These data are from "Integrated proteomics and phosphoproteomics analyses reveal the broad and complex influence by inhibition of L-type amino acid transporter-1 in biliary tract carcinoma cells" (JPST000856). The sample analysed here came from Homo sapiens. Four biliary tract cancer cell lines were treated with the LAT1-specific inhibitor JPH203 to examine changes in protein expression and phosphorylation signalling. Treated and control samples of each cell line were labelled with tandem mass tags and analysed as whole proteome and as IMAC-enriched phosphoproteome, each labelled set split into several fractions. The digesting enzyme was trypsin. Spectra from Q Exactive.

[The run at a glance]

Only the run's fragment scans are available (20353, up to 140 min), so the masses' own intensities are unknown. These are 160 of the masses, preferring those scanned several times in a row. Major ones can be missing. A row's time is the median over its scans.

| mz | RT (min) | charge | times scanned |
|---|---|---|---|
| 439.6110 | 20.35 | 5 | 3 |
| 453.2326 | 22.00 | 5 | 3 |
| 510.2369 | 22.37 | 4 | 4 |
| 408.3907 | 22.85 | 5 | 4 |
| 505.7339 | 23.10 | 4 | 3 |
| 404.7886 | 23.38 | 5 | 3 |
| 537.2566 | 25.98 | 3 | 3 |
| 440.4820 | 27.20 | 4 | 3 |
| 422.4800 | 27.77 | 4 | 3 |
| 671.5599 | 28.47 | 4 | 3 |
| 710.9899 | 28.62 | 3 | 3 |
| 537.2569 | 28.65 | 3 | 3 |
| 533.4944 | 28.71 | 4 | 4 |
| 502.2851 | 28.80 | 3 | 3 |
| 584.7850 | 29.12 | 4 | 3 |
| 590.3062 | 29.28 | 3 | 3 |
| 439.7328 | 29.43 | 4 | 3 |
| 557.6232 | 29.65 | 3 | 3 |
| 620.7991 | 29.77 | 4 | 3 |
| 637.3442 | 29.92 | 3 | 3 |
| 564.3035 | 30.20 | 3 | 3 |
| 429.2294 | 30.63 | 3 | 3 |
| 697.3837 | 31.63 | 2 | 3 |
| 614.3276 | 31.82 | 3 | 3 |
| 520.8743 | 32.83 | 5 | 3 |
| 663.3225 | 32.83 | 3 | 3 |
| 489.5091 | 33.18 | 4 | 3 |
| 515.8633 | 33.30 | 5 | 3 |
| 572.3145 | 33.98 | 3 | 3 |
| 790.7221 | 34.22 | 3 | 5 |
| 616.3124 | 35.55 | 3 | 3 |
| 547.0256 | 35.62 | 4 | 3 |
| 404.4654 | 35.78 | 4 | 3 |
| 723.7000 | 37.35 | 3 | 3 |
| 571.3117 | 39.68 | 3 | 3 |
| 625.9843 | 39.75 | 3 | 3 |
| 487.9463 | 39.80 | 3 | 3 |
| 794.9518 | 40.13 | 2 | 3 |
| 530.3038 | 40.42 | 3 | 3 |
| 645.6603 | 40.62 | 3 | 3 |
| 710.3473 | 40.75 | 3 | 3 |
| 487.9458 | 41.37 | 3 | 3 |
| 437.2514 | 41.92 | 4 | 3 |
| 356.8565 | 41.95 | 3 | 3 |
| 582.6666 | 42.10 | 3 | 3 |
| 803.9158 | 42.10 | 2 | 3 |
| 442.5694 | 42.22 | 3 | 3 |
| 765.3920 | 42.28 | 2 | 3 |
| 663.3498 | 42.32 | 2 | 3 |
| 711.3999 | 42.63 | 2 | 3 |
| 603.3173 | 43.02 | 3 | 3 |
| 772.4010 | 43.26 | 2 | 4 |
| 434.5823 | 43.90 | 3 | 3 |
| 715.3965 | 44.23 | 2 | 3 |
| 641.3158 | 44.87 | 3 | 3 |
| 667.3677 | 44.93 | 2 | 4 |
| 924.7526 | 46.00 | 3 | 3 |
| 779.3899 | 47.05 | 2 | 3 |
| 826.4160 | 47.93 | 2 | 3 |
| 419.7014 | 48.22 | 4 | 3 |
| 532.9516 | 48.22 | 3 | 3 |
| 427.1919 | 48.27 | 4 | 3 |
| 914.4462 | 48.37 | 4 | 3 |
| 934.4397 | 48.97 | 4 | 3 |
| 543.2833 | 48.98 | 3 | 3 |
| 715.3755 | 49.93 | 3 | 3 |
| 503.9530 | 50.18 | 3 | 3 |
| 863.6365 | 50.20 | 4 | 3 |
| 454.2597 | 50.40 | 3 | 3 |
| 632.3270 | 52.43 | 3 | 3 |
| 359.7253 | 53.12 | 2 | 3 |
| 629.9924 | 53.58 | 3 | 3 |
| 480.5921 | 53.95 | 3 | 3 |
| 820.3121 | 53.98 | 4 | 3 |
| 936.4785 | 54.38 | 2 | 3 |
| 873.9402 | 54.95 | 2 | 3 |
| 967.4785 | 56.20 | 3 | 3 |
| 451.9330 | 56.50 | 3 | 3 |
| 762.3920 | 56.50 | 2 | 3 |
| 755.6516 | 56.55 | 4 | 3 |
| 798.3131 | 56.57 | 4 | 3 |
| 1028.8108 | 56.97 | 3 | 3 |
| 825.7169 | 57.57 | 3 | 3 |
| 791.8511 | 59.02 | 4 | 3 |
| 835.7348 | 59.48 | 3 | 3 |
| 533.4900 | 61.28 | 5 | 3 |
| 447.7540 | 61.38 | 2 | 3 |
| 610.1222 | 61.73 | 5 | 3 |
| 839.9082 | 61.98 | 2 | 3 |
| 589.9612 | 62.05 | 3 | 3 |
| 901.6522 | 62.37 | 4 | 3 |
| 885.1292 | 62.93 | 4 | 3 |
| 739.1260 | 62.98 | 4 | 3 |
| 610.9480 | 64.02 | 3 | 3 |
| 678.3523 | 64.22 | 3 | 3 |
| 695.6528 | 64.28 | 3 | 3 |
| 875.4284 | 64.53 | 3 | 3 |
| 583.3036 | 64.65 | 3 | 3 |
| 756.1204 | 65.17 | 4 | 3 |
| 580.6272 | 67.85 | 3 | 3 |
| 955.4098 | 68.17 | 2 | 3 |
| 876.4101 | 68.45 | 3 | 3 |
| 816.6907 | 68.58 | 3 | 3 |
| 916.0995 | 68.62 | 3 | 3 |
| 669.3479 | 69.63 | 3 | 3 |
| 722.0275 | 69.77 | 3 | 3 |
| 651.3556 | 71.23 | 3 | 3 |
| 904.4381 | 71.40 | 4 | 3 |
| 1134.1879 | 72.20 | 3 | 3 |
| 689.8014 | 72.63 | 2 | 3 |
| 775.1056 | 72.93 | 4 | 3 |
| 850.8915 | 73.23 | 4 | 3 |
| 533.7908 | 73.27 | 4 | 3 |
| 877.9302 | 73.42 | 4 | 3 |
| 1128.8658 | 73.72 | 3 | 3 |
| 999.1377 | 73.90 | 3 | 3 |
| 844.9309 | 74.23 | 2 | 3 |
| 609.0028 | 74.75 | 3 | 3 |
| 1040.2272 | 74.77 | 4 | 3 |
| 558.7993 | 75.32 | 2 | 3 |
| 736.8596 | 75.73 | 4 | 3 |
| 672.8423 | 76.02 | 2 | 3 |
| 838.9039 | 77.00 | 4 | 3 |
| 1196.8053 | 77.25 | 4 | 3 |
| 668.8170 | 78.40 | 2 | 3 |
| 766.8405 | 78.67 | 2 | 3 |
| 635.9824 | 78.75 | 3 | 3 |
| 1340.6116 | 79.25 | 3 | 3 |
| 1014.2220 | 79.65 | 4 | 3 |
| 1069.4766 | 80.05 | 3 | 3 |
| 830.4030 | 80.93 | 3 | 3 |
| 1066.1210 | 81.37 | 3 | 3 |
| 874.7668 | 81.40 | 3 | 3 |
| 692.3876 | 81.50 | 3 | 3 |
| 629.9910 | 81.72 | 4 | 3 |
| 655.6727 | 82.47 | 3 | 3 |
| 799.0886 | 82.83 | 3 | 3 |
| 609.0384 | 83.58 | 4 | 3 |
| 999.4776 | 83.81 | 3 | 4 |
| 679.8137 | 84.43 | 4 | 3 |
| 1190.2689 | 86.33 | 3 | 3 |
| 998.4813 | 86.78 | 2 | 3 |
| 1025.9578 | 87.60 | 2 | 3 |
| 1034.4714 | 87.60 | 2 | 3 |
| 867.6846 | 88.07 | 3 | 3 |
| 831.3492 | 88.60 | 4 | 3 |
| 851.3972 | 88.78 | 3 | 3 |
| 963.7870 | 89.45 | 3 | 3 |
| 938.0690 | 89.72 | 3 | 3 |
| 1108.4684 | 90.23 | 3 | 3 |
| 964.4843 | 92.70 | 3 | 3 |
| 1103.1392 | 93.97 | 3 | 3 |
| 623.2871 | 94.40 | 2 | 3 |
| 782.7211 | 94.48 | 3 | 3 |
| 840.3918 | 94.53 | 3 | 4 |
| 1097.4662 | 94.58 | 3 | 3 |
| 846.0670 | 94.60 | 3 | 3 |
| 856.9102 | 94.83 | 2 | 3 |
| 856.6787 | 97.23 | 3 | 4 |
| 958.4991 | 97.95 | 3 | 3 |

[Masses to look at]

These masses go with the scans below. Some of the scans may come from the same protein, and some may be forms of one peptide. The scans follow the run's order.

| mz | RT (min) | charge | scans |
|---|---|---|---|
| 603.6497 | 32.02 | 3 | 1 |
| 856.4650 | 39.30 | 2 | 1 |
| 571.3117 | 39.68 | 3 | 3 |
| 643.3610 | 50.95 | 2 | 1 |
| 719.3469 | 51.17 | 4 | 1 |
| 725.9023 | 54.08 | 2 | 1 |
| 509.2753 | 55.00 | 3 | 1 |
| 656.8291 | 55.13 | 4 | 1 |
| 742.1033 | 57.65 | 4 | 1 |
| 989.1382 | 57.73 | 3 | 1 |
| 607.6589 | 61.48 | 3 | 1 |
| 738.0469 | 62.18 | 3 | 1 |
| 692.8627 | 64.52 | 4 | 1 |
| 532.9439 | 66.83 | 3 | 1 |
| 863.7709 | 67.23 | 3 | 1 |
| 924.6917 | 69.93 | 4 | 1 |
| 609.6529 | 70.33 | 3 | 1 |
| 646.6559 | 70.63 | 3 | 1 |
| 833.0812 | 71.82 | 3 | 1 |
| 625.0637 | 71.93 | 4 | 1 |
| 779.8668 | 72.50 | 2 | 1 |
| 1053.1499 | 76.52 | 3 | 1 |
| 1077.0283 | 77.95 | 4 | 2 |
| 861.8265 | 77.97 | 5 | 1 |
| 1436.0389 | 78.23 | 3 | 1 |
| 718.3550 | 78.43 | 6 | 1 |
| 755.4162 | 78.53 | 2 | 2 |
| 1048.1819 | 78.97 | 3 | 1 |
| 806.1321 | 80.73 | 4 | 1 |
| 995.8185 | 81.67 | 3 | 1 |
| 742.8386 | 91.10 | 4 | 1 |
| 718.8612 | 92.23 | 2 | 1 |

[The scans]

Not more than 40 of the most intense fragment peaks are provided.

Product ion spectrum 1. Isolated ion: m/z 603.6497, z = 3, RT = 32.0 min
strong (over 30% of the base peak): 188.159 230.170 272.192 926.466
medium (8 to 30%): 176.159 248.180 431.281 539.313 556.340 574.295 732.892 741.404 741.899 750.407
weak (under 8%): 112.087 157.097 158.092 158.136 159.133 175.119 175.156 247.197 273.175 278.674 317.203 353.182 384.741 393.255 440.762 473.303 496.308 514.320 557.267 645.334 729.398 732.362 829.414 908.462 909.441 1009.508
Peptide call: no confident match

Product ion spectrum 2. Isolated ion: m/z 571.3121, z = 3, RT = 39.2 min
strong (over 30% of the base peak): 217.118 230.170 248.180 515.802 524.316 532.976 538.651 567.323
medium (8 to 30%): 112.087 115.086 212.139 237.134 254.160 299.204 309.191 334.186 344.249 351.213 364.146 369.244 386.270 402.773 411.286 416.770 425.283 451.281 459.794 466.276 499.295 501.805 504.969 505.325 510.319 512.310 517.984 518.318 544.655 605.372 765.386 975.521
Peptide call: [+229.1629]-RPRPLS[+79.9663]EPPRPT
Probability correct: 99%
From: Macrophage-stimulating protein receptor (MST1R, Q04912)
Peak identities:
  217.118 y2
  567.323 y5
  386.270 b1
  425.283 b5++
  765.386 y7-H3PO4
  975.521 y9-H3PO4
  416.770 b5-NH3++
  459.794 b6-H3PO4++
  524.316 b7-H3PO4++
  538.651 parent-H3PO4+++
  351.213 internal PRP
  112.087 imm. R-NH3
  230.170 intact tag

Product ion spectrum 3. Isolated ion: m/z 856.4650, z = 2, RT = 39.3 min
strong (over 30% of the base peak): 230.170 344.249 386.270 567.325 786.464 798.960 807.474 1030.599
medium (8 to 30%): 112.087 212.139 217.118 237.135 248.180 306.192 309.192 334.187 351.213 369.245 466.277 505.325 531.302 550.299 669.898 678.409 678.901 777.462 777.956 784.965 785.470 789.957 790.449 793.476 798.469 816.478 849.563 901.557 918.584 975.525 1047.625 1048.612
The same neutral mass as scan 2, in a different charge state and at about the same time. Recurring here: scan 2's b1, y2 and y5.
Peptide call: [+229.1629]-RPRPLS[+79.9663]EPPRPT
Probability correct: 99%
From: Macrophage-stimulating protein receptor (MST1R, Q04912)
Peak identities:
  217.118 y2
  567.325 y5
  386.270 b1
  849.563 b5
  550.299 y5-NH3
  975.525 y9-H3PO4
  918.584 b6-H3PO4
  1047.625 b7-H3PO4
  807.474 parent-H3PO4++
  351.213 internal PRP
  112.087 imm. R-NH3
  230.170 intact tag

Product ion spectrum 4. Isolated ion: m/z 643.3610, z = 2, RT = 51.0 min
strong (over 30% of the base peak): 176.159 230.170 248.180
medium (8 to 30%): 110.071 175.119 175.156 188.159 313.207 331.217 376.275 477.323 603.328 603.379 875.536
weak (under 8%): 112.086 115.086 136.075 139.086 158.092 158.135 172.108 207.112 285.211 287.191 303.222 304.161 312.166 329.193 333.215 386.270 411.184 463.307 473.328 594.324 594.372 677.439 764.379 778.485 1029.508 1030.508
Peptide call: [+229.1629]-T[+79.9663]PTSLTK[+229.1629]
Probability correct: 99%
From: Metal-response element-binding transcription factor 2 (MTF2, Q9Y483)
Peak identities:
  376.275 y1
  477.323 y2
  677.439 y4
  778.485 y5
  875.536 y6
  411.184 b1
  594.372 parent-H3PO4++
  230.170 intact tag

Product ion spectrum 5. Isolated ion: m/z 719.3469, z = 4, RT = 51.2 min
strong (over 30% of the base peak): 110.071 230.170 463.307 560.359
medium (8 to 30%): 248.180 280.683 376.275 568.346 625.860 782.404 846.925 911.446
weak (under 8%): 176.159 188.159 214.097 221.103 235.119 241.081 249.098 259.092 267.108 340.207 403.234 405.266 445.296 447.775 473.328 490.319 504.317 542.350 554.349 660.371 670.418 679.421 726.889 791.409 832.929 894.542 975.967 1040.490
Peptide call: [+229.1629]-SK[+229.1629]YGLQDS[+79.9663]DEEEEEHPSK[+229.1629]
Probability correct: 99%
From: Nuclear pore complex protein Nup98-Nup96 (NUP98, P52948)
Peak identities:
  376.275 y1
  463.307 y2
  560.359 y3
  280.683 y3++
  894.542 b4
  447.775 b4++
  504.317 b5++
  568.346 b6++
  625.860 b7++
  445.296 y2-H2O
  542.350 y3-H2O
  340.207 y4-H2O++
  660.371 b8-H3PO4++
  782.404 b10-H3PO4++
  846.925 b11-H3PO4++
  911.446 b12-H3PO4++
  975.967 b13-H3PO4++
  1040.490 b14-H3PO4++
  235.119 internal HP
  241.081 internal EE-H2O
  249.098 internal EH-H2O
  259.092 internal EE
  267.108 internal EH
  110.071 imm. H
  230.170 intact tag

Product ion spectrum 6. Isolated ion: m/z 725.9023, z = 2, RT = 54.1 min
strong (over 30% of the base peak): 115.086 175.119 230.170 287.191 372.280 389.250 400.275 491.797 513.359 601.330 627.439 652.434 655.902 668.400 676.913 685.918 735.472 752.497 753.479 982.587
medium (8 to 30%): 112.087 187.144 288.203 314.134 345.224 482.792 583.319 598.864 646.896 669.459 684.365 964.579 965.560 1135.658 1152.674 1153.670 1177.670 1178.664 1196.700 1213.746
Peptide call: [+229.1629]-GILRT[+79.9663]PDTIR
Probability correct: 90%
Other contenders: [+229.1629]-GILRTPDT[+79.9663]IR (confidence 5%)
Localization is not certain.
From: Clathrin heavy chain 1 (CLTC, Q00610)
Peak identities, assuming the first:
  175.119 y1
  288.203 y2
  389.250 y3
  601.330 y5
  287.191 b1
  400.275 b2
  513.359 b3
  669.459 b4
  583.319 y5-H2O
  684.365 y6-H3PO4
  652.434 b4-NH3
  752.497 b5-H3PO4
  964.579 b7-H3PO4
  482.792 b7-H3PO4++
  372.280 a2
  676.913 parent-H3PO4++
  314.134 internal PDT
  112.087 imm. R-NH3
  230.170 intact tag

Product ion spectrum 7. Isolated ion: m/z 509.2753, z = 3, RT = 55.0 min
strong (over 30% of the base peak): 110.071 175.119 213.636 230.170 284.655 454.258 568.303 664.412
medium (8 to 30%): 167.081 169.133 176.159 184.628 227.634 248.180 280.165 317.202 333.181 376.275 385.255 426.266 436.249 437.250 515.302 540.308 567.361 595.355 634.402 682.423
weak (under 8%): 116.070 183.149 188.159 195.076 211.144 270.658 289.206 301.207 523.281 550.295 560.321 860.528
Peptide call: [+229.1629]-SHNPVPLS[+79.9663]PLR
Probability correct: 99%
From: Rap guanine nucleotide exchange factor 3 (RAPGEF3, O95398)
Peak identities:
  175.119 y1
  385.255 y3
  317.202 b1
  454.258 b2
  227.634 b2++
  568.303 b3
  284.655 b3++
  333.181 b4++
  567.361 y5-H3PO4
  664.412 y6-H3PO4
  860.528 y8-H3PO4
  436.249 b2-H2O
  550.295 b3-H2O
  289.206 a1
  426.266 a2
  540.308 a3
  183.149 internal PL-CO
  211.144 internal PL
  110.071 imm. H
  230.170 intact tag

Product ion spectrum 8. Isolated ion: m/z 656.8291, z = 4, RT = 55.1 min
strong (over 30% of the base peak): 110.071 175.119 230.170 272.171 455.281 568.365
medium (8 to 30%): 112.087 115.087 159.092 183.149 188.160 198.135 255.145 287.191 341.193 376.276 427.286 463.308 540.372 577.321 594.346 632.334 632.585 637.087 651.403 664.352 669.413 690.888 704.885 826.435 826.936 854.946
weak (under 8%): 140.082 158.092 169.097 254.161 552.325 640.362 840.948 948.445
Peptide call: [+229.1629]-GPALTPIRDEEWGGHSPRS[+79.9663]PR
Probability correct: 98%
From: Lipolysis-stimulated lipoprotein receptor (LSR, Q86X29)
Peak identities:
  175.119 y1
  272.171 y2
  287.191 b1
  455.281 b3
  568.365 b4
  669.413 b5
  640.362 b10++
  704.885 b11++
  826.435 b13++
  854.946 b14++
  158.092 y1-NH3
  254.161 y2-H2O
  255.145 y2-NH3
  341.193 y3-H3PO4
  594.346 y5-H3PO4
  651.403 b5-H2O
  427.286 a3
  540.372 a4
  632.334 parent-H3PO4++++
  169.097 internal PA
  110.071 imm. H
  112.087 imm. R-NH3
  159.092 imm. W
  230.170 intact tag
  632.585 parent-H3PO4++++ isotope
  826.936 b13++ isotope

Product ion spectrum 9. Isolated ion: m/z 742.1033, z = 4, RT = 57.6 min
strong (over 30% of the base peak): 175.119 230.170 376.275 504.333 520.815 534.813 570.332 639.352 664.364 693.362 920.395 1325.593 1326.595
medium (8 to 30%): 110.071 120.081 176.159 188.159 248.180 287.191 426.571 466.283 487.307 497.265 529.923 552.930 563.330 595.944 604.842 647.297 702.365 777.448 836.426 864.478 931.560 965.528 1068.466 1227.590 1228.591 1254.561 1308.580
Peptide call: [+229.1629]-K[+229.1629]SEAGHAS[+79.9663]S[+79.9663]PDSEVTSLC[+57.0215]QK[+229.1629]
Probability correct: 70%
Other contenders: [+229.1629]-K[+229.1629]SEAGHAS[+79.9663]SPDS[+79.9663]EVTSLC[+57.0215]QK[+229.1629] (confidence 15%); [+229.1629]-K[+229.1629]SEAGHASS[+79.9663]PDS[+79.9663]EVTSLC[+57.0215]QK[+229.1629] (confidence 10%)
Localization is not certain.
From: Zinc finger CCHC domain-containing protein 8 (ZCCHC8, Q6NZY4)
Peak identities, assuming the first:
  376.275 y1
  504.333 y2
  664.364 y3
  777.448 y4
  864.478 y5
  965.528 y6
  931.560 b5
  466.283 b5++
  534.813 b6++
  570.332 b7++
  487.307 y2-NH3
  604.842 b8-H3PO4++
  110.071 imm. H
  230.170 intact tag

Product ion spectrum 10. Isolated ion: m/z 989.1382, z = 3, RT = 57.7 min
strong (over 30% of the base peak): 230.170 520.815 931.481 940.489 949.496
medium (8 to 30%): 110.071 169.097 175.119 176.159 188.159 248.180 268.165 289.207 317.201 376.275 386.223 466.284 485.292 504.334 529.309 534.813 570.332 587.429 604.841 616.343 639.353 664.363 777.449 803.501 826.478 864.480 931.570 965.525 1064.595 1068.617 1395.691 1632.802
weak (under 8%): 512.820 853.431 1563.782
Peptide call: [+229.1629]-K[+229.1629]SEAGHAS[+79.9663]S[+79.9663]PDSEVTSLC[+57.0215]QK[+229.1629]
Probability correct: 85%
Other contenders: [+229.1629]-K[+229.1629]SEAGHAS[+79.9663]SPDS[+79.9663]EVTSLC[+57.0215]QK[+229.1629] (confidence 10%)
Localization is not certain.
From: Zinc finger CCHC domain-containing protein 8 (ZCCHC8, Q6NZY4)
Peak identities, assuming the first:
  376.275 y1
  504.334 y2
  664.363 y3
  777.449 y4
  864.480 y5
  965.525 y6
  1064.595 y7
  1395.691 y10
  587.429 b1
  803.501 b3
  466.284 b5++
  1068.617 b6
  534.813 b6++
  570.332 b7++
  604.841 b8-H3PO4++
  110.071 imm. H
  230.170 intact tag

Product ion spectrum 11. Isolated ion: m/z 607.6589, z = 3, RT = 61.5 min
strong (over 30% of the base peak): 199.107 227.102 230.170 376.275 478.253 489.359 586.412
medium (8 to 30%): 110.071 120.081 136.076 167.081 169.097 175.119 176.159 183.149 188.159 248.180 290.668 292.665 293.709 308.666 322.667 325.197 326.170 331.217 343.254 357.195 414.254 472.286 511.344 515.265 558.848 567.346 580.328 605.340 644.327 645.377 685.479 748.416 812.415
Peptide call: [+229.1629]-TM[+15.9949]PS[+79.9663]PAPEVPLK[+229.1629]
Probability correct: 99%
From: Nuclear pore complex protein Nup98-Nup96 (NUP98, P52948)
Peak identities:
  376.275 y1
  489.359 y2
  586.412 y3
  293.709 y3++
  685.479 y4
  331.217 b1
  478.253 b2
  414.254 b2-CH4SO
  644.327 b4-H3PO4
  812.415 b6-H3PO4
  326.170 internal PEV
  230.170 intact tag

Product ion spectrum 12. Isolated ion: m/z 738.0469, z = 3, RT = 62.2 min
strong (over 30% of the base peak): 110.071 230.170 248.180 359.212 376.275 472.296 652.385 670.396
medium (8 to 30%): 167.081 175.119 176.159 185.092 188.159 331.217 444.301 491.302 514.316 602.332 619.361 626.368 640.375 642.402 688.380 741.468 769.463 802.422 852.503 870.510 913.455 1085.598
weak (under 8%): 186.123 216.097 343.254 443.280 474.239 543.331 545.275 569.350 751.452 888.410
Peptide call: [+229.1629]-ELPTVTTNVQNS[+79.9663]QDK[+229.1629]
Probability correct: 99%
From: RAD51-associated protein 1 (RAD51AP1, Q96B01)
Peak identities:
  376.275 y1
  491.302 y2
  619.361 y3
  359.212 b1
  472.296 b2
  569.350 b3
  670.396 b4
  769.463 b5
  870.510 b6
  1085.598 b8
  602.332 y3-NH3
  688.380 y4-H3PO4
  802.422 y5-H3PO4
  652.385 b4-H2O
  751.452 b5-H2O
  852.503 b6-H2O
  331.217 a1
  444.301 a2
  642.402 a4
  741.468 a5
  216.097 internal TN
  230.170 intact tag

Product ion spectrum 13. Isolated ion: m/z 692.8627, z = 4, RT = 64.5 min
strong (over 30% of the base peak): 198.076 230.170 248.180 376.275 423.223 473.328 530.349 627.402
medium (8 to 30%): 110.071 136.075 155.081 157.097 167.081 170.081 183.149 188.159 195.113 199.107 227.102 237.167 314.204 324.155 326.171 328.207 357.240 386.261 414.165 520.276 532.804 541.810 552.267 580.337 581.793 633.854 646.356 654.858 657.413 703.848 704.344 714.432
Peptide call: [+229.1629]-RLSS[+79.9663]VSGPSPEPPPLDESPGPK[+229.1629]
Probability correct: 30%
Other contenders: [+229.1629]-RLSSVSGPS[+79.9663]PEPPPLDESPGPK[+229.1629] (confidence 30%); [+229.1629]-RLS[+79.9663]SVSGPSPEPPPLDESPGPK[+229.1629] (confidence 20%); [+229.1629]-RLSSVS[+79.9663]GPSPEPPPLDESPGPK[+229.1629] (confidence 5%)
Localization is not certain.
From: Caskin-2 (CASKIN2, Q8WXE0)
Peak identities, assuming the first:
  376.275 y1
  473.328 y2
  237.167 y2++
  530.349 y3
  627.402 y4
  314.204 y4++
  714.432 y5
  703.848 b11++
  328.207 b4-H3PO4++
  541.810 b9-H3PO4++
  581.793 b9-H2O++
  654.858 b11-H3PO4++
  155.081 internal GP
  195.113 internal PP
  199.107 internal PE-CO
  227.102 internal PE
  324.155 internal PEP
  326.171 internal PLD
  423.223 internal PPLD
  520.276 internal PPPLD
  552.267 internal PPLDE
  230.170 intact tag

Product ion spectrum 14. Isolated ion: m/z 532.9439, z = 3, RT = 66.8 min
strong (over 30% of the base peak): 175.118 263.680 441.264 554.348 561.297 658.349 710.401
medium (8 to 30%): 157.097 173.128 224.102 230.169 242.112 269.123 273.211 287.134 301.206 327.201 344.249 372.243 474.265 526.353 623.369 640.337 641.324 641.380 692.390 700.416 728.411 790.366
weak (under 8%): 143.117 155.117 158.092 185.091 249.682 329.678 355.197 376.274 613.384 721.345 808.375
Peptide call: [+229.1629]-AAS[+79.9663]LSSIPSGIER
Probability correct: 99%
From: Isoform 8 of Dystonin (DST, Q03001-13)
Peak identities:
  175.118 y1
  474.265 y4
  561.297 y5
  658.349 y6
  329.678 y6++
  301.206 b1
  372.243 b2
  158.092 y1-NH3
  287.134 y2-NH3
  640.337 y6-H2O
  641.324 y6-NH3
  441.264 b3-H3PO4
  554.348 b4-H3PO4
  641.380 b5-H3PO4
  721.345 b5-H2O
  728.411 b6-H3PO4
  808.375 b6-H2O
  273.211 a1
  344.249 a2
  157.097 internal PS-CO
  185.091 internal PS
  224.102 internal PSG-H2O
  242.112 internal PSG
  355.197 internal IPSG
  230.169 intact tag

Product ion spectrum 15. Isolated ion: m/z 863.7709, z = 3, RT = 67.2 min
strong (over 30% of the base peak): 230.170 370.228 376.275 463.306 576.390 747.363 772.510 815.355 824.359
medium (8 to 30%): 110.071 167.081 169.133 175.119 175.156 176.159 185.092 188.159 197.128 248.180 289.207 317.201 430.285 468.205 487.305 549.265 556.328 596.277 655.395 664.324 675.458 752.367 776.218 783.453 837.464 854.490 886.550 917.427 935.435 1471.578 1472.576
Peptide call: [+229.1629]-AS[+79.9663]PVTTS[+79.9663]PTAATTQNPVLSK[+229.1629]
Probability correct: 45%
Other contenders: [+229.1629]-AS[+79.9663]PVT[+79.9663]TSPTAATTQNPVLSK[+229.1629] (confidence 25%); [+229.1629]-AS[+79.9663]PVTT[+79.9663]SPTAATTQNPVLSK[+229.1629] (confidence 10%)
Localization is not certain.
From: Isoform 3 of Ligand-dependent corepressor (LCOR, Q96JN0-3) (or a close relative)
Peak identities, assuming the first:
  376.275 y1
  463.306 y2
  576.390 y3
  675.458 y4
  772.510 y5
  886.550 y6
  468.205 b2
  664.324 b4
  370.228 b2-H3PO4
  747.363 b5-H2O
  935.435 b7-H3PO4
  230.170 intact tag

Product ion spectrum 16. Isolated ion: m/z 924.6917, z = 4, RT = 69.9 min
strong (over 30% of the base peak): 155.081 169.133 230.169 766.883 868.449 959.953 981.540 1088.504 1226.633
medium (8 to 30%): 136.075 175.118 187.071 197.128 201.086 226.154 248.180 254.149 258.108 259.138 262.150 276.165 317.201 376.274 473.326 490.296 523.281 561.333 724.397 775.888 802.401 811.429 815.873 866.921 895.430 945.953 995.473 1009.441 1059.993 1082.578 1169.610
Peptide call: [+229.1629]-SHS[+79.9663]LSRPGPTEGDAEGEAEGPVGSTLGSYATLTR
Probability correct: 70%
Other contenders: [+229.1629]-SHSLS[+79.9663]RPGPTEGDAEGEAEGPVGSTLGSYATLTR (confidence 15%); [+229.1629]-SHSLSRPGPT[+79.9663]EGDAEGEAEGPVGSTLGSYATLTR (confidence 10%); [+229.1629]-S[+79.9663]HSLSRPGPTEGDAEGEAEGPVGSTLGSYATLTR (confidence 5%)
Localization is not certain.
From: Caskin-2 (CASKIN2, Q8WXE0)
Peak identities, assuming the first:
  175.118 y1
  276.165 y2
  490.296 y4
  561.333 y5
  724.397 y6
  811.429 y7
  868.449 y8
  981.540 y9
  1082.578 y10
  1169.610 y11
  1226.633 y12
  317.201 b1
  815.873 b13++
  259.138 y2-NH3
  523.281 b3-H3PO4
  766.883 b13-H3PO4++
  802.401 b14-H3PO4++
  866.921 b15-H3PO4++
  895.430 b16-H3PO4++
  959.953 b17-H3PO4++
  995.473 b18-H3PO4++
  1059.993 b19-H3PO4++
  1088.504 b20-H3PO4++
  155.081 internal PG
  169.133 internal PV-CO
  187.071 internal EG
  197.128 internal PV
  201.086 internal AE
  254.149 internal GPV
  258.108 internal AEG
  136.075 imm. Y
  230.169 intact tag

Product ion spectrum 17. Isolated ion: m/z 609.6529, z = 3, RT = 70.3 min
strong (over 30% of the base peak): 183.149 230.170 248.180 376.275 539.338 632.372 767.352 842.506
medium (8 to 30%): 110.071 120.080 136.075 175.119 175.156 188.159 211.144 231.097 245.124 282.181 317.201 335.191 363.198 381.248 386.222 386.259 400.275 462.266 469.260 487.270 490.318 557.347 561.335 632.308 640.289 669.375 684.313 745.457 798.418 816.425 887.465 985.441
Peptide call: [+229.1629]-SS[+79.9663]TVTEAPIAVVTSR
Probability correct: 80%
Other contenders: [+229.1629]-SST[+79.9663]VTEAPIAVVTSR (confidence 15%)
Localization is not certain.
From: Serine/threonine-protein kinase Nek9 (NEK9, Q8TD19)
Peak identities, assuming the first:
  175.119 y1
  363.198 y3
  462.266 y4
  561.335 y5
  632.372 y6
  745.457 y7
  842.506 y8
  317.201 b1
  684.313 b4
  985.441 b7
  245.124 y2-NH3
  386.222 b2-H3PO4
  487.270 b3-H3PO4
  767.352 b5-H2O
  816.425 b6-H3PO4
  887.465 b7-H3PO4
  183.149 internal PI-CO
  211.144 internal PI
  231.097 internal TE
  282.181 internal API
  381.248 internal PIAV
  230.170 intact tag

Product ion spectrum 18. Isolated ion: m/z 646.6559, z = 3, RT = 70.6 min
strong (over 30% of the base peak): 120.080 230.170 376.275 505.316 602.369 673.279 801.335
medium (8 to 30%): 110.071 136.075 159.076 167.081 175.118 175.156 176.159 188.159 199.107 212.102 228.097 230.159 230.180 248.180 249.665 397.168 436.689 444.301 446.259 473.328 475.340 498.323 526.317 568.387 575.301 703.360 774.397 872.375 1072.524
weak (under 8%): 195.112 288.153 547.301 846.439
Peptide call: [+229.1629]-S[+79.9663]FEQAASASFPEK[+229.1629] at M+1
Probability correct: 99%
From: Polycomb group protein ASXL1 (ASXL1, Q8IXJ9)
Peak identities:
  376.275 y1
  505.316 y2
  602.369 y3
  397.168 b1
  673.279 b3
  801.335 b4
  872.375 b5
  446.259 b2-H3PO4
  575.301 b3-H3PO4
  703.360 b4-H3PO4
  774.397 b5-H3PO4
  159.076 internal AS
  120.080 imm. F
  230.170 intact tag

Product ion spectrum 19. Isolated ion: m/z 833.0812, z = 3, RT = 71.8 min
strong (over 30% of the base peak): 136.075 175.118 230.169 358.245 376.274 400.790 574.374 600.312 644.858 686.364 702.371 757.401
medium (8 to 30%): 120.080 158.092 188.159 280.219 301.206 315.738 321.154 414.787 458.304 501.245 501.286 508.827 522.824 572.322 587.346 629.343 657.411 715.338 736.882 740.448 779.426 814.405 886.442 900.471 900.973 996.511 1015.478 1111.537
Peptide call: [+229.1629]-K[+229.1629]AGLSEEDDS[+79.9663]LVDVYYR
Probability correct: 99%
From: Protein RRP5 homolog (PDCD11, Q14690)
Peak identities:
  175.118 y1
  501.245 y3
  600.312 y4
  715.338 y5
  814.405 y6
  358.245 b3++
  414.787 b4++
  458.304 b5++
  522.824 b6++
  587.346 b7++
  644.858 b8++
  702.371 b9++
  158.092 y1-NH3
  321.154 y2-NH3
  996.511 y8-H3PO4
  1111.537 y9-H3PO4
  736.882 b10-H3PO4++
  900.471 b13-H3PO4++
  136.075 imm. Y
  230.169 intact tag
  900.973 b13-H3PO4++ isotope

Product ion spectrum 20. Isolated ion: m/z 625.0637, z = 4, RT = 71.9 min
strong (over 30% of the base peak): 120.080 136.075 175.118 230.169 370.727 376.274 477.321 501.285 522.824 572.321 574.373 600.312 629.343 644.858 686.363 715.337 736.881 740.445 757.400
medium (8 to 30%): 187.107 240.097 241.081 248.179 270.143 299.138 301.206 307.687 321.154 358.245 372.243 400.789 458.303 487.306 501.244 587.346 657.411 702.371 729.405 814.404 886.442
The same neutral mass as scan 19, in a different charge state and at about the same time. The peaks in common include that scan's b7++, b8++, b9++, y1, y3, y4, y5 and y6.
Peptide call: [+229.1629]-K[+229.1629]AGLSEEDDS[+79.9663]LVDVYYR
Probability correct: 99%
From: Protein RRP5 homolog (PDCD11, Q14690)
Peak identities:
  175.118 y1
  501.244 y3
  600.312 y4
  715.337 y5
  814.404 y6
  358.245 b3++
  458.303 b5++
  522.824 b6++
  587.346 b7++
  644.858 b8++
  702.371 b9++
  321.154 y2-NH3
  736.881 b10-H3PO4++
  136.075 imm. Y
  230.169 intact tag

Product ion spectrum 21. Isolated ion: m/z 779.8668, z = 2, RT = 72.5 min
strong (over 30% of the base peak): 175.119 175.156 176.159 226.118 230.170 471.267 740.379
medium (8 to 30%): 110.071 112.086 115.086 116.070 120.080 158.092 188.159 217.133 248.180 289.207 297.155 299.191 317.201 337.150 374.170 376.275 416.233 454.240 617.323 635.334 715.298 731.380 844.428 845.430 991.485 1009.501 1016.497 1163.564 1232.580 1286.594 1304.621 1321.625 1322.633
Peptide call: [+229.1629]-S[+79.9663]FGNPFEPQAR
Probability correct: 90%
From: Calcium/calmodulin-dependent protein kinase kinase 1 (CAMKK1, Q8N5S9)
Peak identities:
  175.119 y1
  471.267 y4
  844.428 y7
  715.298 b4
  158.092 y1-NH3
  454.240 y4-NH3
  617.323 b4-H3PO4
  297.155 internal PQA
  374.170 internal PFE
  112.086 imm. R-NH3
  120.080 imm. F
  230.170 intact tag

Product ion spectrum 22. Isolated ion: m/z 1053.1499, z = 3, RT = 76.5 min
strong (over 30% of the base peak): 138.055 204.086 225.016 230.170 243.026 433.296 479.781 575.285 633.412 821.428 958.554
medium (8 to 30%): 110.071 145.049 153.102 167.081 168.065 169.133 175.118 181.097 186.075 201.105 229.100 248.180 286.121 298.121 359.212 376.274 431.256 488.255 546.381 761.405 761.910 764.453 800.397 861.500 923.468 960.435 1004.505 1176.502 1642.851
Peptide call: [+229.1629]-EESPQC[+57.0215]SENQSS[+79.9663]PMGLEPPMSLGK[+229.1629]
Probability correct: 85%
Other contenders: [+229.1629]-EESPQC[+57.0215]SENQS[+79.9663]SPMGLEPPMSLGK[+229.1629] (confidence 15%)
Localization is not certain.
From: Isoform 3 of Ligand-dependent corepressor (LCOR, Q96JN0-3)
Peak identities, assuming the first:
  376.274 y1
  433.296 y2
  546.381 y3
  633.412 y4
  764.453 y5
  861.500 y6
  431.256 y6++
  958.554 y7
  479.781 y7++
  359.212 b1
  488.255 b2
  575.285 b3
  800.397 b5
  960.435 b6
  1176.502 b8
  821.428 y14-H3PO4++
  201.105 internal PM-CO
  229.100 internal PM
  286.121 internal PMG
  230.170 intact tag

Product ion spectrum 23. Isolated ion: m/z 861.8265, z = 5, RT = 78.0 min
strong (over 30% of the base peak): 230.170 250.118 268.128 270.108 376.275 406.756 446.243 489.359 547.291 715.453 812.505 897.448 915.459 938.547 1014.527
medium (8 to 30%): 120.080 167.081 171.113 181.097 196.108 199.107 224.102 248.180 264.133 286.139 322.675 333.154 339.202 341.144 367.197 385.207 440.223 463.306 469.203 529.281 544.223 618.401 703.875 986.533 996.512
Peptide call: [+229.1629]-TDTPPSSVPTSVISTPSTEEIQSETPGDAQGS[+79.9663]PPELK[+229.1629]
Probability correct: 90%
From: Chromatin assembly factor 1 subunit B (CHAF1B, Q13112)
Peak identities:
  376.275 y1
  489.359 y2
  618.401 y3
  715.453 y4
  812.505 y5
  406.756 y5++
  446.243 b2
  547.291 b3
  915.459 b7
  1014.527 b8
  938.547 y7-H3PO4
  703.875 y12-H3PO4++
  529.281 b3-H2O
  897.448 b7-H2O
  996.512 b8-H2O
  986.533 a8
  171.113 internal TP-CO
  181.097 internal TP-H2O
  199.107 internal TP
  268.128 internal PTS-H2O
  270.108 internal PGD
  286.139 internal PTS
  341.144 internal PGDA
  385.207 internal SVPT
  469.203 internal PGDAQ
  544.223 internal PSTEE
  230.170 intact tag

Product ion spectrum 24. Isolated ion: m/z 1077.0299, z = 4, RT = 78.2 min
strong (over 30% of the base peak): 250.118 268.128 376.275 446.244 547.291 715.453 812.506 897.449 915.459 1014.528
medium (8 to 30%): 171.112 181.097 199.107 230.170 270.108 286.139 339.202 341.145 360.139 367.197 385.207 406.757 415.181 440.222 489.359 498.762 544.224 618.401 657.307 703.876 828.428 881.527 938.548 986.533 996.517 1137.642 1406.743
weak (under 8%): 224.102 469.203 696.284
The same neutral mass as scan 23, at another charge and at about the same time. Shared peaks include that scan's b7, b8, y1, y2, y3, y4, y5 and y5++.
Peptide call: [+229.1629]-TDTPPSSVPTSVISTPSTEEIQSETPGDAQGS[+79.9663]PPELK[+229.1629]
Probability correct: 90%
From: Chromatin assembly factor 1 subunit B (CHAF1B, Q13112)
Peak identities:
  376.275 y1
  489.359 y2
  618.401 y3
  715.453 y4
  812.506 y5
  406.757 y5++
  446.244 b2
  547.291 b3
  828.428 b6
  915.459 b7
  1014.528 b8
  881.527 y6-H3PO4
  938.548 y7-H3PO4
  1137.642 y9-H3PO4
  1406.743 y12-H3PO4
  703.876 y12-H3PO4++
  897.449 b7-H2O
  996.517 b8-H2O
  986.533 a8
  171.112 internal TP-CO
  181.097 internal TP-H2O
  199.107 internal TP
  268.128 internal PTS-H2O
  270.108 internal PGD
  286.139 internal PTS
  341.145 internal PGDA
  360.139 internal TEE
  385.207 internal SVPT
  415.181 internal PSTE
  469.203 internal PGDAQ
  544.224 internal PSTEE
  657.307 internal PSTEEI
  230.170 intact tag

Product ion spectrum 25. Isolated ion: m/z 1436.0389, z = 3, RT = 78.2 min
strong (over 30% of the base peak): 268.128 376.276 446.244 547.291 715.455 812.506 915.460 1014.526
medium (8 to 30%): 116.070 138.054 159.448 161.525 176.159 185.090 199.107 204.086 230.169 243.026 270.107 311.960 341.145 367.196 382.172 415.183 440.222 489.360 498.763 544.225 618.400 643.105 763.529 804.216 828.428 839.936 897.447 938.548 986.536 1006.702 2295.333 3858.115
Peptide call: [+229.1629]-TDTPPSSVPTSVISTPSTEEIQSETPGDAQGS[+79.9663]PPELK[+229.1629] at M+1
Probability correct: 85%
From: Chromatin assembly factor 1 subunit B (CHAF1B, Q13112)
Peak identities:
  376.276 y1
  489.360 y2
  618.400 y3
  715.455 y4
  812.506 y5
  446.244 b2
  547.291 b3
  828.428 b6
  915.460 b7
  1014.526 b8
  938.548 y7-H3PO4
  897.447 b7-H2O
  986.536 a8
  185.090 internal PS
  199.107 internal TP
  270.107 internal PGD
  341.145 internal PGDA
  415.183 internal PSTE
  544.225 internal PSTEE
  230.169 intact tag

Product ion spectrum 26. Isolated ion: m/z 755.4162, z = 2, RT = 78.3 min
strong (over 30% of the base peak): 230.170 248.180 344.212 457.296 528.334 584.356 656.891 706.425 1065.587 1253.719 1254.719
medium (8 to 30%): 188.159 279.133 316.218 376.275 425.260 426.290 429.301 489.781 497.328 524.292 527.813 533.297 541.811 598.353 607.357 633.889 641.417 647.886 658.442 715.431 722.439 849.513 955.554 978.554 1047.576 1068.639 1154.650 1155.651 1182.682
Peptide call: [+229.1629]-NLALSRES[+79.9663]LVV
Probability correct: 90%
Other contenders: [+229.1629]-NLALS[+79.9663]RESLVV (confidence 10%)
Localization is not certain.
From: Lipolysis-stimulated lipoprotein receptor (LSR, Q86X29)
Peak identities, assuming the first:
  344.212 b1
  457.296 b2
  528.334 b3
  641.417 b4
  955.554 y9-H3PO4
  1068.639 y10-H3PO4
  541.811 b8-H3PO4++
  598.353 b9-H3PO4++
  647.886 b10-H3PO4++
  316.218 a1
  429.301 a2
  706.425 parent-H3PO4++
  230.170 intact tag

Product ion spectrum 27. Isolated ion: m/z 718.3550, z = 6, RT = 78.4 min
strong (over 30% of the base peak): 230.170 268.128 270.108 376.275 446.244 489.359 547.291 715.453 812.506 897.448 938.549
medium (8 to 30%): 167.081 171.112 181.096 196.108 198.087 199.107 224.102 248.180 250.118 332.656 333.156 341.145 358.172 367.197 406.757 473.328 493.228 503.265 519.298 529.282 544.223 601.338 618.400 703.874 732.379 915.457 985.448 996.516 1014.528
The same neutral mass as scan 24, at another charge and at about the same time. The peaks in common include scan 24's b7, b8, y1, y2, y3, y4, y5 and y5++.
Peptide call: [+229.1629]-TDTPPSSVPTSVISTPSTEEIQSETPGDAQGS[+79.9663]PPELK[+229.1629]
Probability correct: 85%
From: Chromatin assembly factor 1 subunit B (CHAF1B, Q13112)
Peak identities:
  376.275 y1
  489.359 y2
  618.400 y3
  715.453 y4
  812.506 y5
  406.757 y5++
  446.244 b2
  547.291 b3
  915.457 b7
  1014.528 b8
  938.549 y7-H3PO4
  703.874 y12-H3PO4++
  529.282 b3-H2O
  897.448 b7-H2O
  996.516 b8-H2O
  519.298 a3
  171.112 internal TP-CO
  181.096 internal TP-H2O
  199.107 internal TP
  270.108 internal PGD
  341.145 internal PGDA
  544.223 internal PSTEE
  230.170 intact tag

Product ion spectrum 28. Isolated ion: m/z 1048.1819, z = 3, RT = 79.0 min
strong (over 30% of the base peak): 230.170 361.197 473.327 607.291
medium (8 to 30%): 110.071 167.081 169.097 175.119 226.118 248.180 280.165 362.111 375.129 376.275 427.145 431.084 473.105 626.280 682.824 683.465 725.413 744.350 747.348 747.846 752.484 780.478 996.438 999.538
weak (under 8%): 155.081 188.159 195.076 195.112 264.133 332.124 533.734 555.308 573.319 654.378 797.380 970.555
Peptide call: [+229.1629]-DFDHHDSPALEVFTEQPPS[+79.9663]PLPK[+229.1629] at M+1
Probability correct: 85%
From: Transmembrane protein 131 (TMEM131, Q92545)
Peak identities:
  376.275 y1
  473.327 y2
  683.465 y4
  607.291 b3
  744.350 b4
  996.438 b6
  626.280 b9++
  682.824 b10++
  747.348 b11++
  752.484 y5-H3PO4
  169.097 internal PA
  195.112 internal PP
  226.118 internal QP
  362.111 internal PPS[+79.9663]
  110.071 imm. H
  230.170 intact tag
  747.846 b11++ isotope

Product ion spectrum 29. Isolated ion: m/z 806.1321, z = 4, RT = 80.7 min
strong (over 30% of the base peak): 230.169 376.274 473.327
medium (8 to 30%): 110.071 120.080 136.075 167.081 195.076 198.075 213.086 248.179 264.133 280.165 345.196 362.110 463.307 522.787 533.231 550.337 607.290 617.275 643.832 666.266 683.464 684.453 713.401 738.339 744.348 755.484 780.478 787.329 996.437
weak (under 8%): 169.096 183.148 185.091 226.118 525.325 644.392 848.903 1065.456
Peptide call: [+229.1629]-DFDHHDS[+79.9663]PALEVFTEQPPS[+79.9663]PLPK[+229.1629]
Probability correct: 95%
From: Transmembrane protein 131 (TMEM131, Q92545)
Peak identities:
  376.274 y1
  473.327 y2
  683.464 y4
  522.787 y7++
  345.196 b1
  607.290 b3
  744.348 b4
  996.437 b6
  666.266 b9++
  787.329 b11++
  1065.456 b7-H3PO4
  533.231 b7-H3PO4++
  617.275 b9-H3PO4++
  738.339 b11-H3PO4++
  169.096 internal PA
  226.118 internal QP
  362.110 internal PPS[+79.9663]
  110.071 imm. H
  120.080 imm. F
  230.169 intact tag

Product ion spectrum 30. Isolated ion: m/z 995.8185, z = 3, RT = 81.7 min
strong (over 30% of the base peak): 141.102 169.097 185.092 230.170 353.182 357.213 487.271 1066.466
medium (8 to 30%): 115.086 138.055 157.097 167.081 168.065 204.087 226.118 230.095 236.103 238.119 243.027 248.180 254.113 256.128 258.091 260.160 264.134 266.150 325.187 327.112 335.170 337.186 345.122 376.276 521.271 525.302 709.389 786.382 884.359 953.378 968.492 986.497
Peptide call: [+229.1629]-STS[+79.9663]PSDSLPC[+57.0215]SLAGSPAPSPAPSPAPAGL
Probability correct: 70%
Other contenders: [+229.1629]-ST[+79.9663]SPSDSLPC[+57.0215]SLAGSPAPSPAPSPAPAGL (confidence 10%)
Localization is not certain.
From: Krueppel-like factor 16 (KLF16, Q9BXK1)
Peak identities, assuming the first:
  260.160 y3
  357.213 y4
  525.302 y6
  709.389 y8
  884.359 b6
  487.271 b3-H3PO4
  786.382 b6-H3PO4
  953.378 b7-H2O
  986.497 b8-H3PO4
  1066.466 b8-H2O
  226.118 internal PAG
  238.119 internal SPA-H2O
  256.128 internal SPA
  266.150 internal PAP
  327.112 internal PC[+57.0215]S-H2O
  337.186 internal PAPA
  345.122 internal PC[+57.0215]S
  353.182 internal SPAP
  521.271 internal PAPSPA
  230.170 intact tag

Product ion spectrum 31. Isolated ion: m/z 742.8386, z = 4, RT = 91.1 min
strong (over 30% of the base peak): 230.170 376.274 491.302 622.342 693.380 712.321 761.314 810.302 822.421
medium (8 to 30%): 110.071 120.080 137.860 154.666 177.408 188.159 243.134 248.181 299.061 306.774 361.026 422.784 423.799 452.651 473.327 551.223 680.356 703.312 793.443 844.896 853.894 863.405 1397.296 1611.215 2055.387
Peptide call: [+229.1629]-AS[+79.9663]SARHS[+79.9663]SEDSDITSLIEAMDK[+229.1629]
Probability correct: 10%
Other contenders: [+229.1629]-AS[+79.9663]SARHSS[+79.9663]EDSDITSLIEAMDK[+229.1629] (confidence 10%); [+229.1629]-ASSARHS[+79.9663]S[+79.9663]EDSDITSLIEAMDK[+229.1629] (confidence 10%); [+229.1629]-ASS[+79.9663]ARHS[+79.9663]SEDSDITSLIEAMDK[+229.1629] (confidence 10%)
Localization is not certain.
From: Transmembrane protein 131 (TMEM131, Q92545), if the peptide is right
Peak identities, assuming the first:
  376.274 y1
  491.302 y2
  622.342 y3
  693.380 y4
  822.421 y5
  810.302 b12++
  761.314 b12-H3PO4++
  243.134 internal IE
  110.071 imm. H
  230.170 intact tag

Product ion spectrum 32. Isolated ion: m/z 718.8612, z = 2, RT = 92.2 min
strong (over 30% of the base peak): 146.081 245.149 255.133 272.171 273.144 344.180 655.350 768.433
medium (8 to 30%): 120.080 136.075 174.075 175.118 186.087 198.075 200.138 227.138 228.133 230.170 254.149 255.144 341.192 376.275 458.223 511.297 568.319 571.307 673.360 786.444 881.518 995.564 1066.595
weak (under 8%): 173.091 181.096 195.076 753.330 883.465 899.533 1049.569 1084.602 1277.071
Peptide call: no confident match

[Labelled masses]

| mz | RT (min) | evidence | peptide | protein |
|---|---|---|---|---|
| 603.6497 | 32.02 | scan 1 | unknown | - |
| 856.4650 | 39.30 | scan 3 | [+229.1629]-RPRPLS[+79.9663]EPPRPT | MST1R |
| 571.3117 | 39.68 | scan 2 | [+229.1629]-RPRPLS[+79.9663]EPPRPT | MST1R |
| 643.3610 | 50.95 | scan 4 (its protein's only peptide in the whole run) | [+229.1629]-T[+79.9663]PTSLTK[+229.1629] | MTF2 (rests on one peptide) |
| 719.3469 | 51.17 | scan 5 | [+229.1629]-SK[+229.1629]YGLQDS[+79.9663]DEEEEEHPSK[+229.1629] | NUP98 |
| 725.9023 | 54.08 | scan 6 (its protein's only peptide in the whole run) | [+229.1629]-GILRT[+79.9663]PDTIR (site uncertain) | CLTC (rests on one peptide) |
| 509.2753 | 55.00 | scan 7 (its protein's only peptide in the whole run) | [+229.1629]-SHNPVPLS[+79.9663]PLR | RAPGEF3 (rests on one peptide) |
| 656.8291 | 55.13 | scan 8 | [+229.1629]-GPALTPIRDEEWGGHSPRS[+79.9663]PR | LSR |
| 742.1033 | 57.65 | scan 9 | [+229.1629]-K[+229.1629]SEAGHAS[+79.9663]S[+79.9663]PDSEVTSLC[+57.0215]QK[+229.1629] (site uncertain) | ZCCHC8 |
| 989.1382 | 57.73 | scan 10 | [+229.1629]-K[+229.1629]SEAGHAS[+79.9663]S[+79.9663]PDSEVTSLC[+57.0215]QK[+229.1629] (site uncertain) | ZCCHC8 |
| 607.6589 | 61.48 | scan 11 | [+229.1629]-TM[+15.9949]PS[+79.9663]PAPEVPLK[+229.1629] | NUP98 |
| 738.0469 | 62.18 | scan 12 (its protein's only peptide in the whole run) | [+229.1629]-ELPTVTTNVQNS[+79.9663]QDK[+229.1629] | RAD51AP1 (rests on one peptide) |
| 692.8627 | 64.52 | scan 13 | [+229.1629]-RLSS[+79.9663]VSGPSPEPPPLDESPGPK[+229.1629] (site uncertain) | CASKIN2 |
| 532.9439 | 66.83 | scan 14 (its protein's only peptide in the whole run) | [+229.1629]-AAS[+79.9663]LSSIPSGIER | DST (rests on one peptide) |
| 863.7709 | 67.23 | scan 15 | [+229.1629]-AS[+79.9663]PVTTS[+79.9663]PTAATTQNPVLSK[+229.1629] (site uncertain) | LCOR (or a close relative) |
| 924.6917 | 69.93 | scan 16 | [+229.1629]-SHS[+79.9663]LSRPGPTEGDAEGEAEGPVGSTLGSYATLTR (site uncertain) | CASKIN2 |
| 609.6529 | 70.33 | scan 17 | [+229.1629]-SS[+79.9663]TVTEAPIAVVTSR (site uncertain) | NEK9 |
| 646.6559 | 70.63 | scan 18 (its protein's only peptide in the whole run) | [+229.1629]-S[+79.9663]FEQAASASFPEK[+229.1629] at M+1 | ASXL1 (rests on one peptide) |
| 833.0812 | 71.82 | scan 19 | [+229.1629]-K[+229.1629]AGLSEEDDS[+79.9663]LVDVYYR | PDCD11 |
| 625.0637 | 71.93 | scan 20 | [+229.1629]-K[+229.1629]AGLSEEDDS[+79.9663]LVDVYYR | PDCD11 |
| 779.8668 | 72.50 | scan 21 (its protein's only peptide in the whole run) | [+229.1629]-S[+79.9663]FGNPFEPQAR | CAMKK1 (rests on one peptide) |
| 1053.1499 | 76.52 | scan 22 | [+229.1629]-EESPQC[+57.0215]SENQSS[+79.9663]PMGLEPPMSLGK[+229.1629] (site uncertain) | LCOR |
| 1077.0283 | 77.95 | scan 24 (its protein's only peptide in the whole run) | [+229.1629]-TDTPPSSVPTSVISTPSTEEIQSETPGDAQGS[+79.9663]PPELK[+229.1629] | CHAF1B (rests on one peptide) |
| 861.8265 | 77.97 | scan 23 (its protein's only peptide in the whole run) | [+229.1629]-TDTPPSSVPTSVISTPSTEEIQSETPGDAQGS[+79.9663]PPELK[+229.1629] | CHAF1B (rests on one peptide) |
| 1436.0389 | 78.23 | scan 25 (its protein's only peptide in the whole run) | [+229.1629]-TDTPPSSVPTSVISTPSTEEIQSETPGDAQGS[+79.9663]PPELK[+229.1629] at M+1 | CHAF1B (rests on one peptide) |
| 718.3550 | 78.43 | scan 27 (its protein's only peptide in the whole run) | [+229.1629]-TDTPPSSVPTSVISTPSTEEIQSETPGDAQGS[+79.9663]PPELK[+229.1629] | CHAF1B (rests on one peptide) |
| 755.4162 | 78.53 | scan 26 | [+229.1629]-NLALSRES[+79.9663]LVV (site uncertain) | LSR |
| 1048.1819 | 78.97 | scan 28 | [+229.1629]-DFDHHDSPALEVFTEQPPS[+79.9663]PLPK[+229.1629] at M+1 | TMEM131 |
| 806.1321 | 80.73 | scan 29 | [+229.1629]-DFDHHDS[+79.9663]PALEVFTEQPPS[+79.9663]PLPK[+229.1629] | TMEM131 |
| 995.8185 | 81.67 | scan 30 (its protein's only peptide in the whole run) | [+229.1629]-STS[+79.9663]PSDSLPC[+57.0215]SLAGSPAPSPAPSPAPAGL (site uncertain) | KLF16 (rests on one peptide) |
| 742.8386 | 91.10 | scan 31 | [+229.1629]-AS[+79.9663]SARHS[+79.9663]SEDSDITSLIEAMDK[+229.1629] (only a guess) | TMEM131, if the peptide is right |
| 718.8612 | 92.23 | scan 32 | unknown | - |

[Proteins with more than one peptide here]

- Scans 5 and 11: 2 peptides of Nuclear pore complex protein Nup98-Nup96 (NUP98, P52948). These scans cover residues 881-898 and 1096-1107 of its 1817 residues.
- Scans 8 and 26: 2 peptides of Lipolysis-stimulated lipoprotein receptor (LSR, Q86X29). These scans cover residues 449-469 and 639-649 of its 649 residues.
- Scans 13 and 16: 2 peptides of Caskin-2 (CASKIN2, Q8WXE0). These scans cover residues 798-831 and 875-896 of its 1202 residues.
- Scans 15 and 22: 2 peptides of Isoform 3 of Ligand-dependent corepressor (LCOR, Q96JN0-3). These scans cover residues 36-55 and 699-722 of its 1557 residues. 1 of the peptides could also come from a close relative.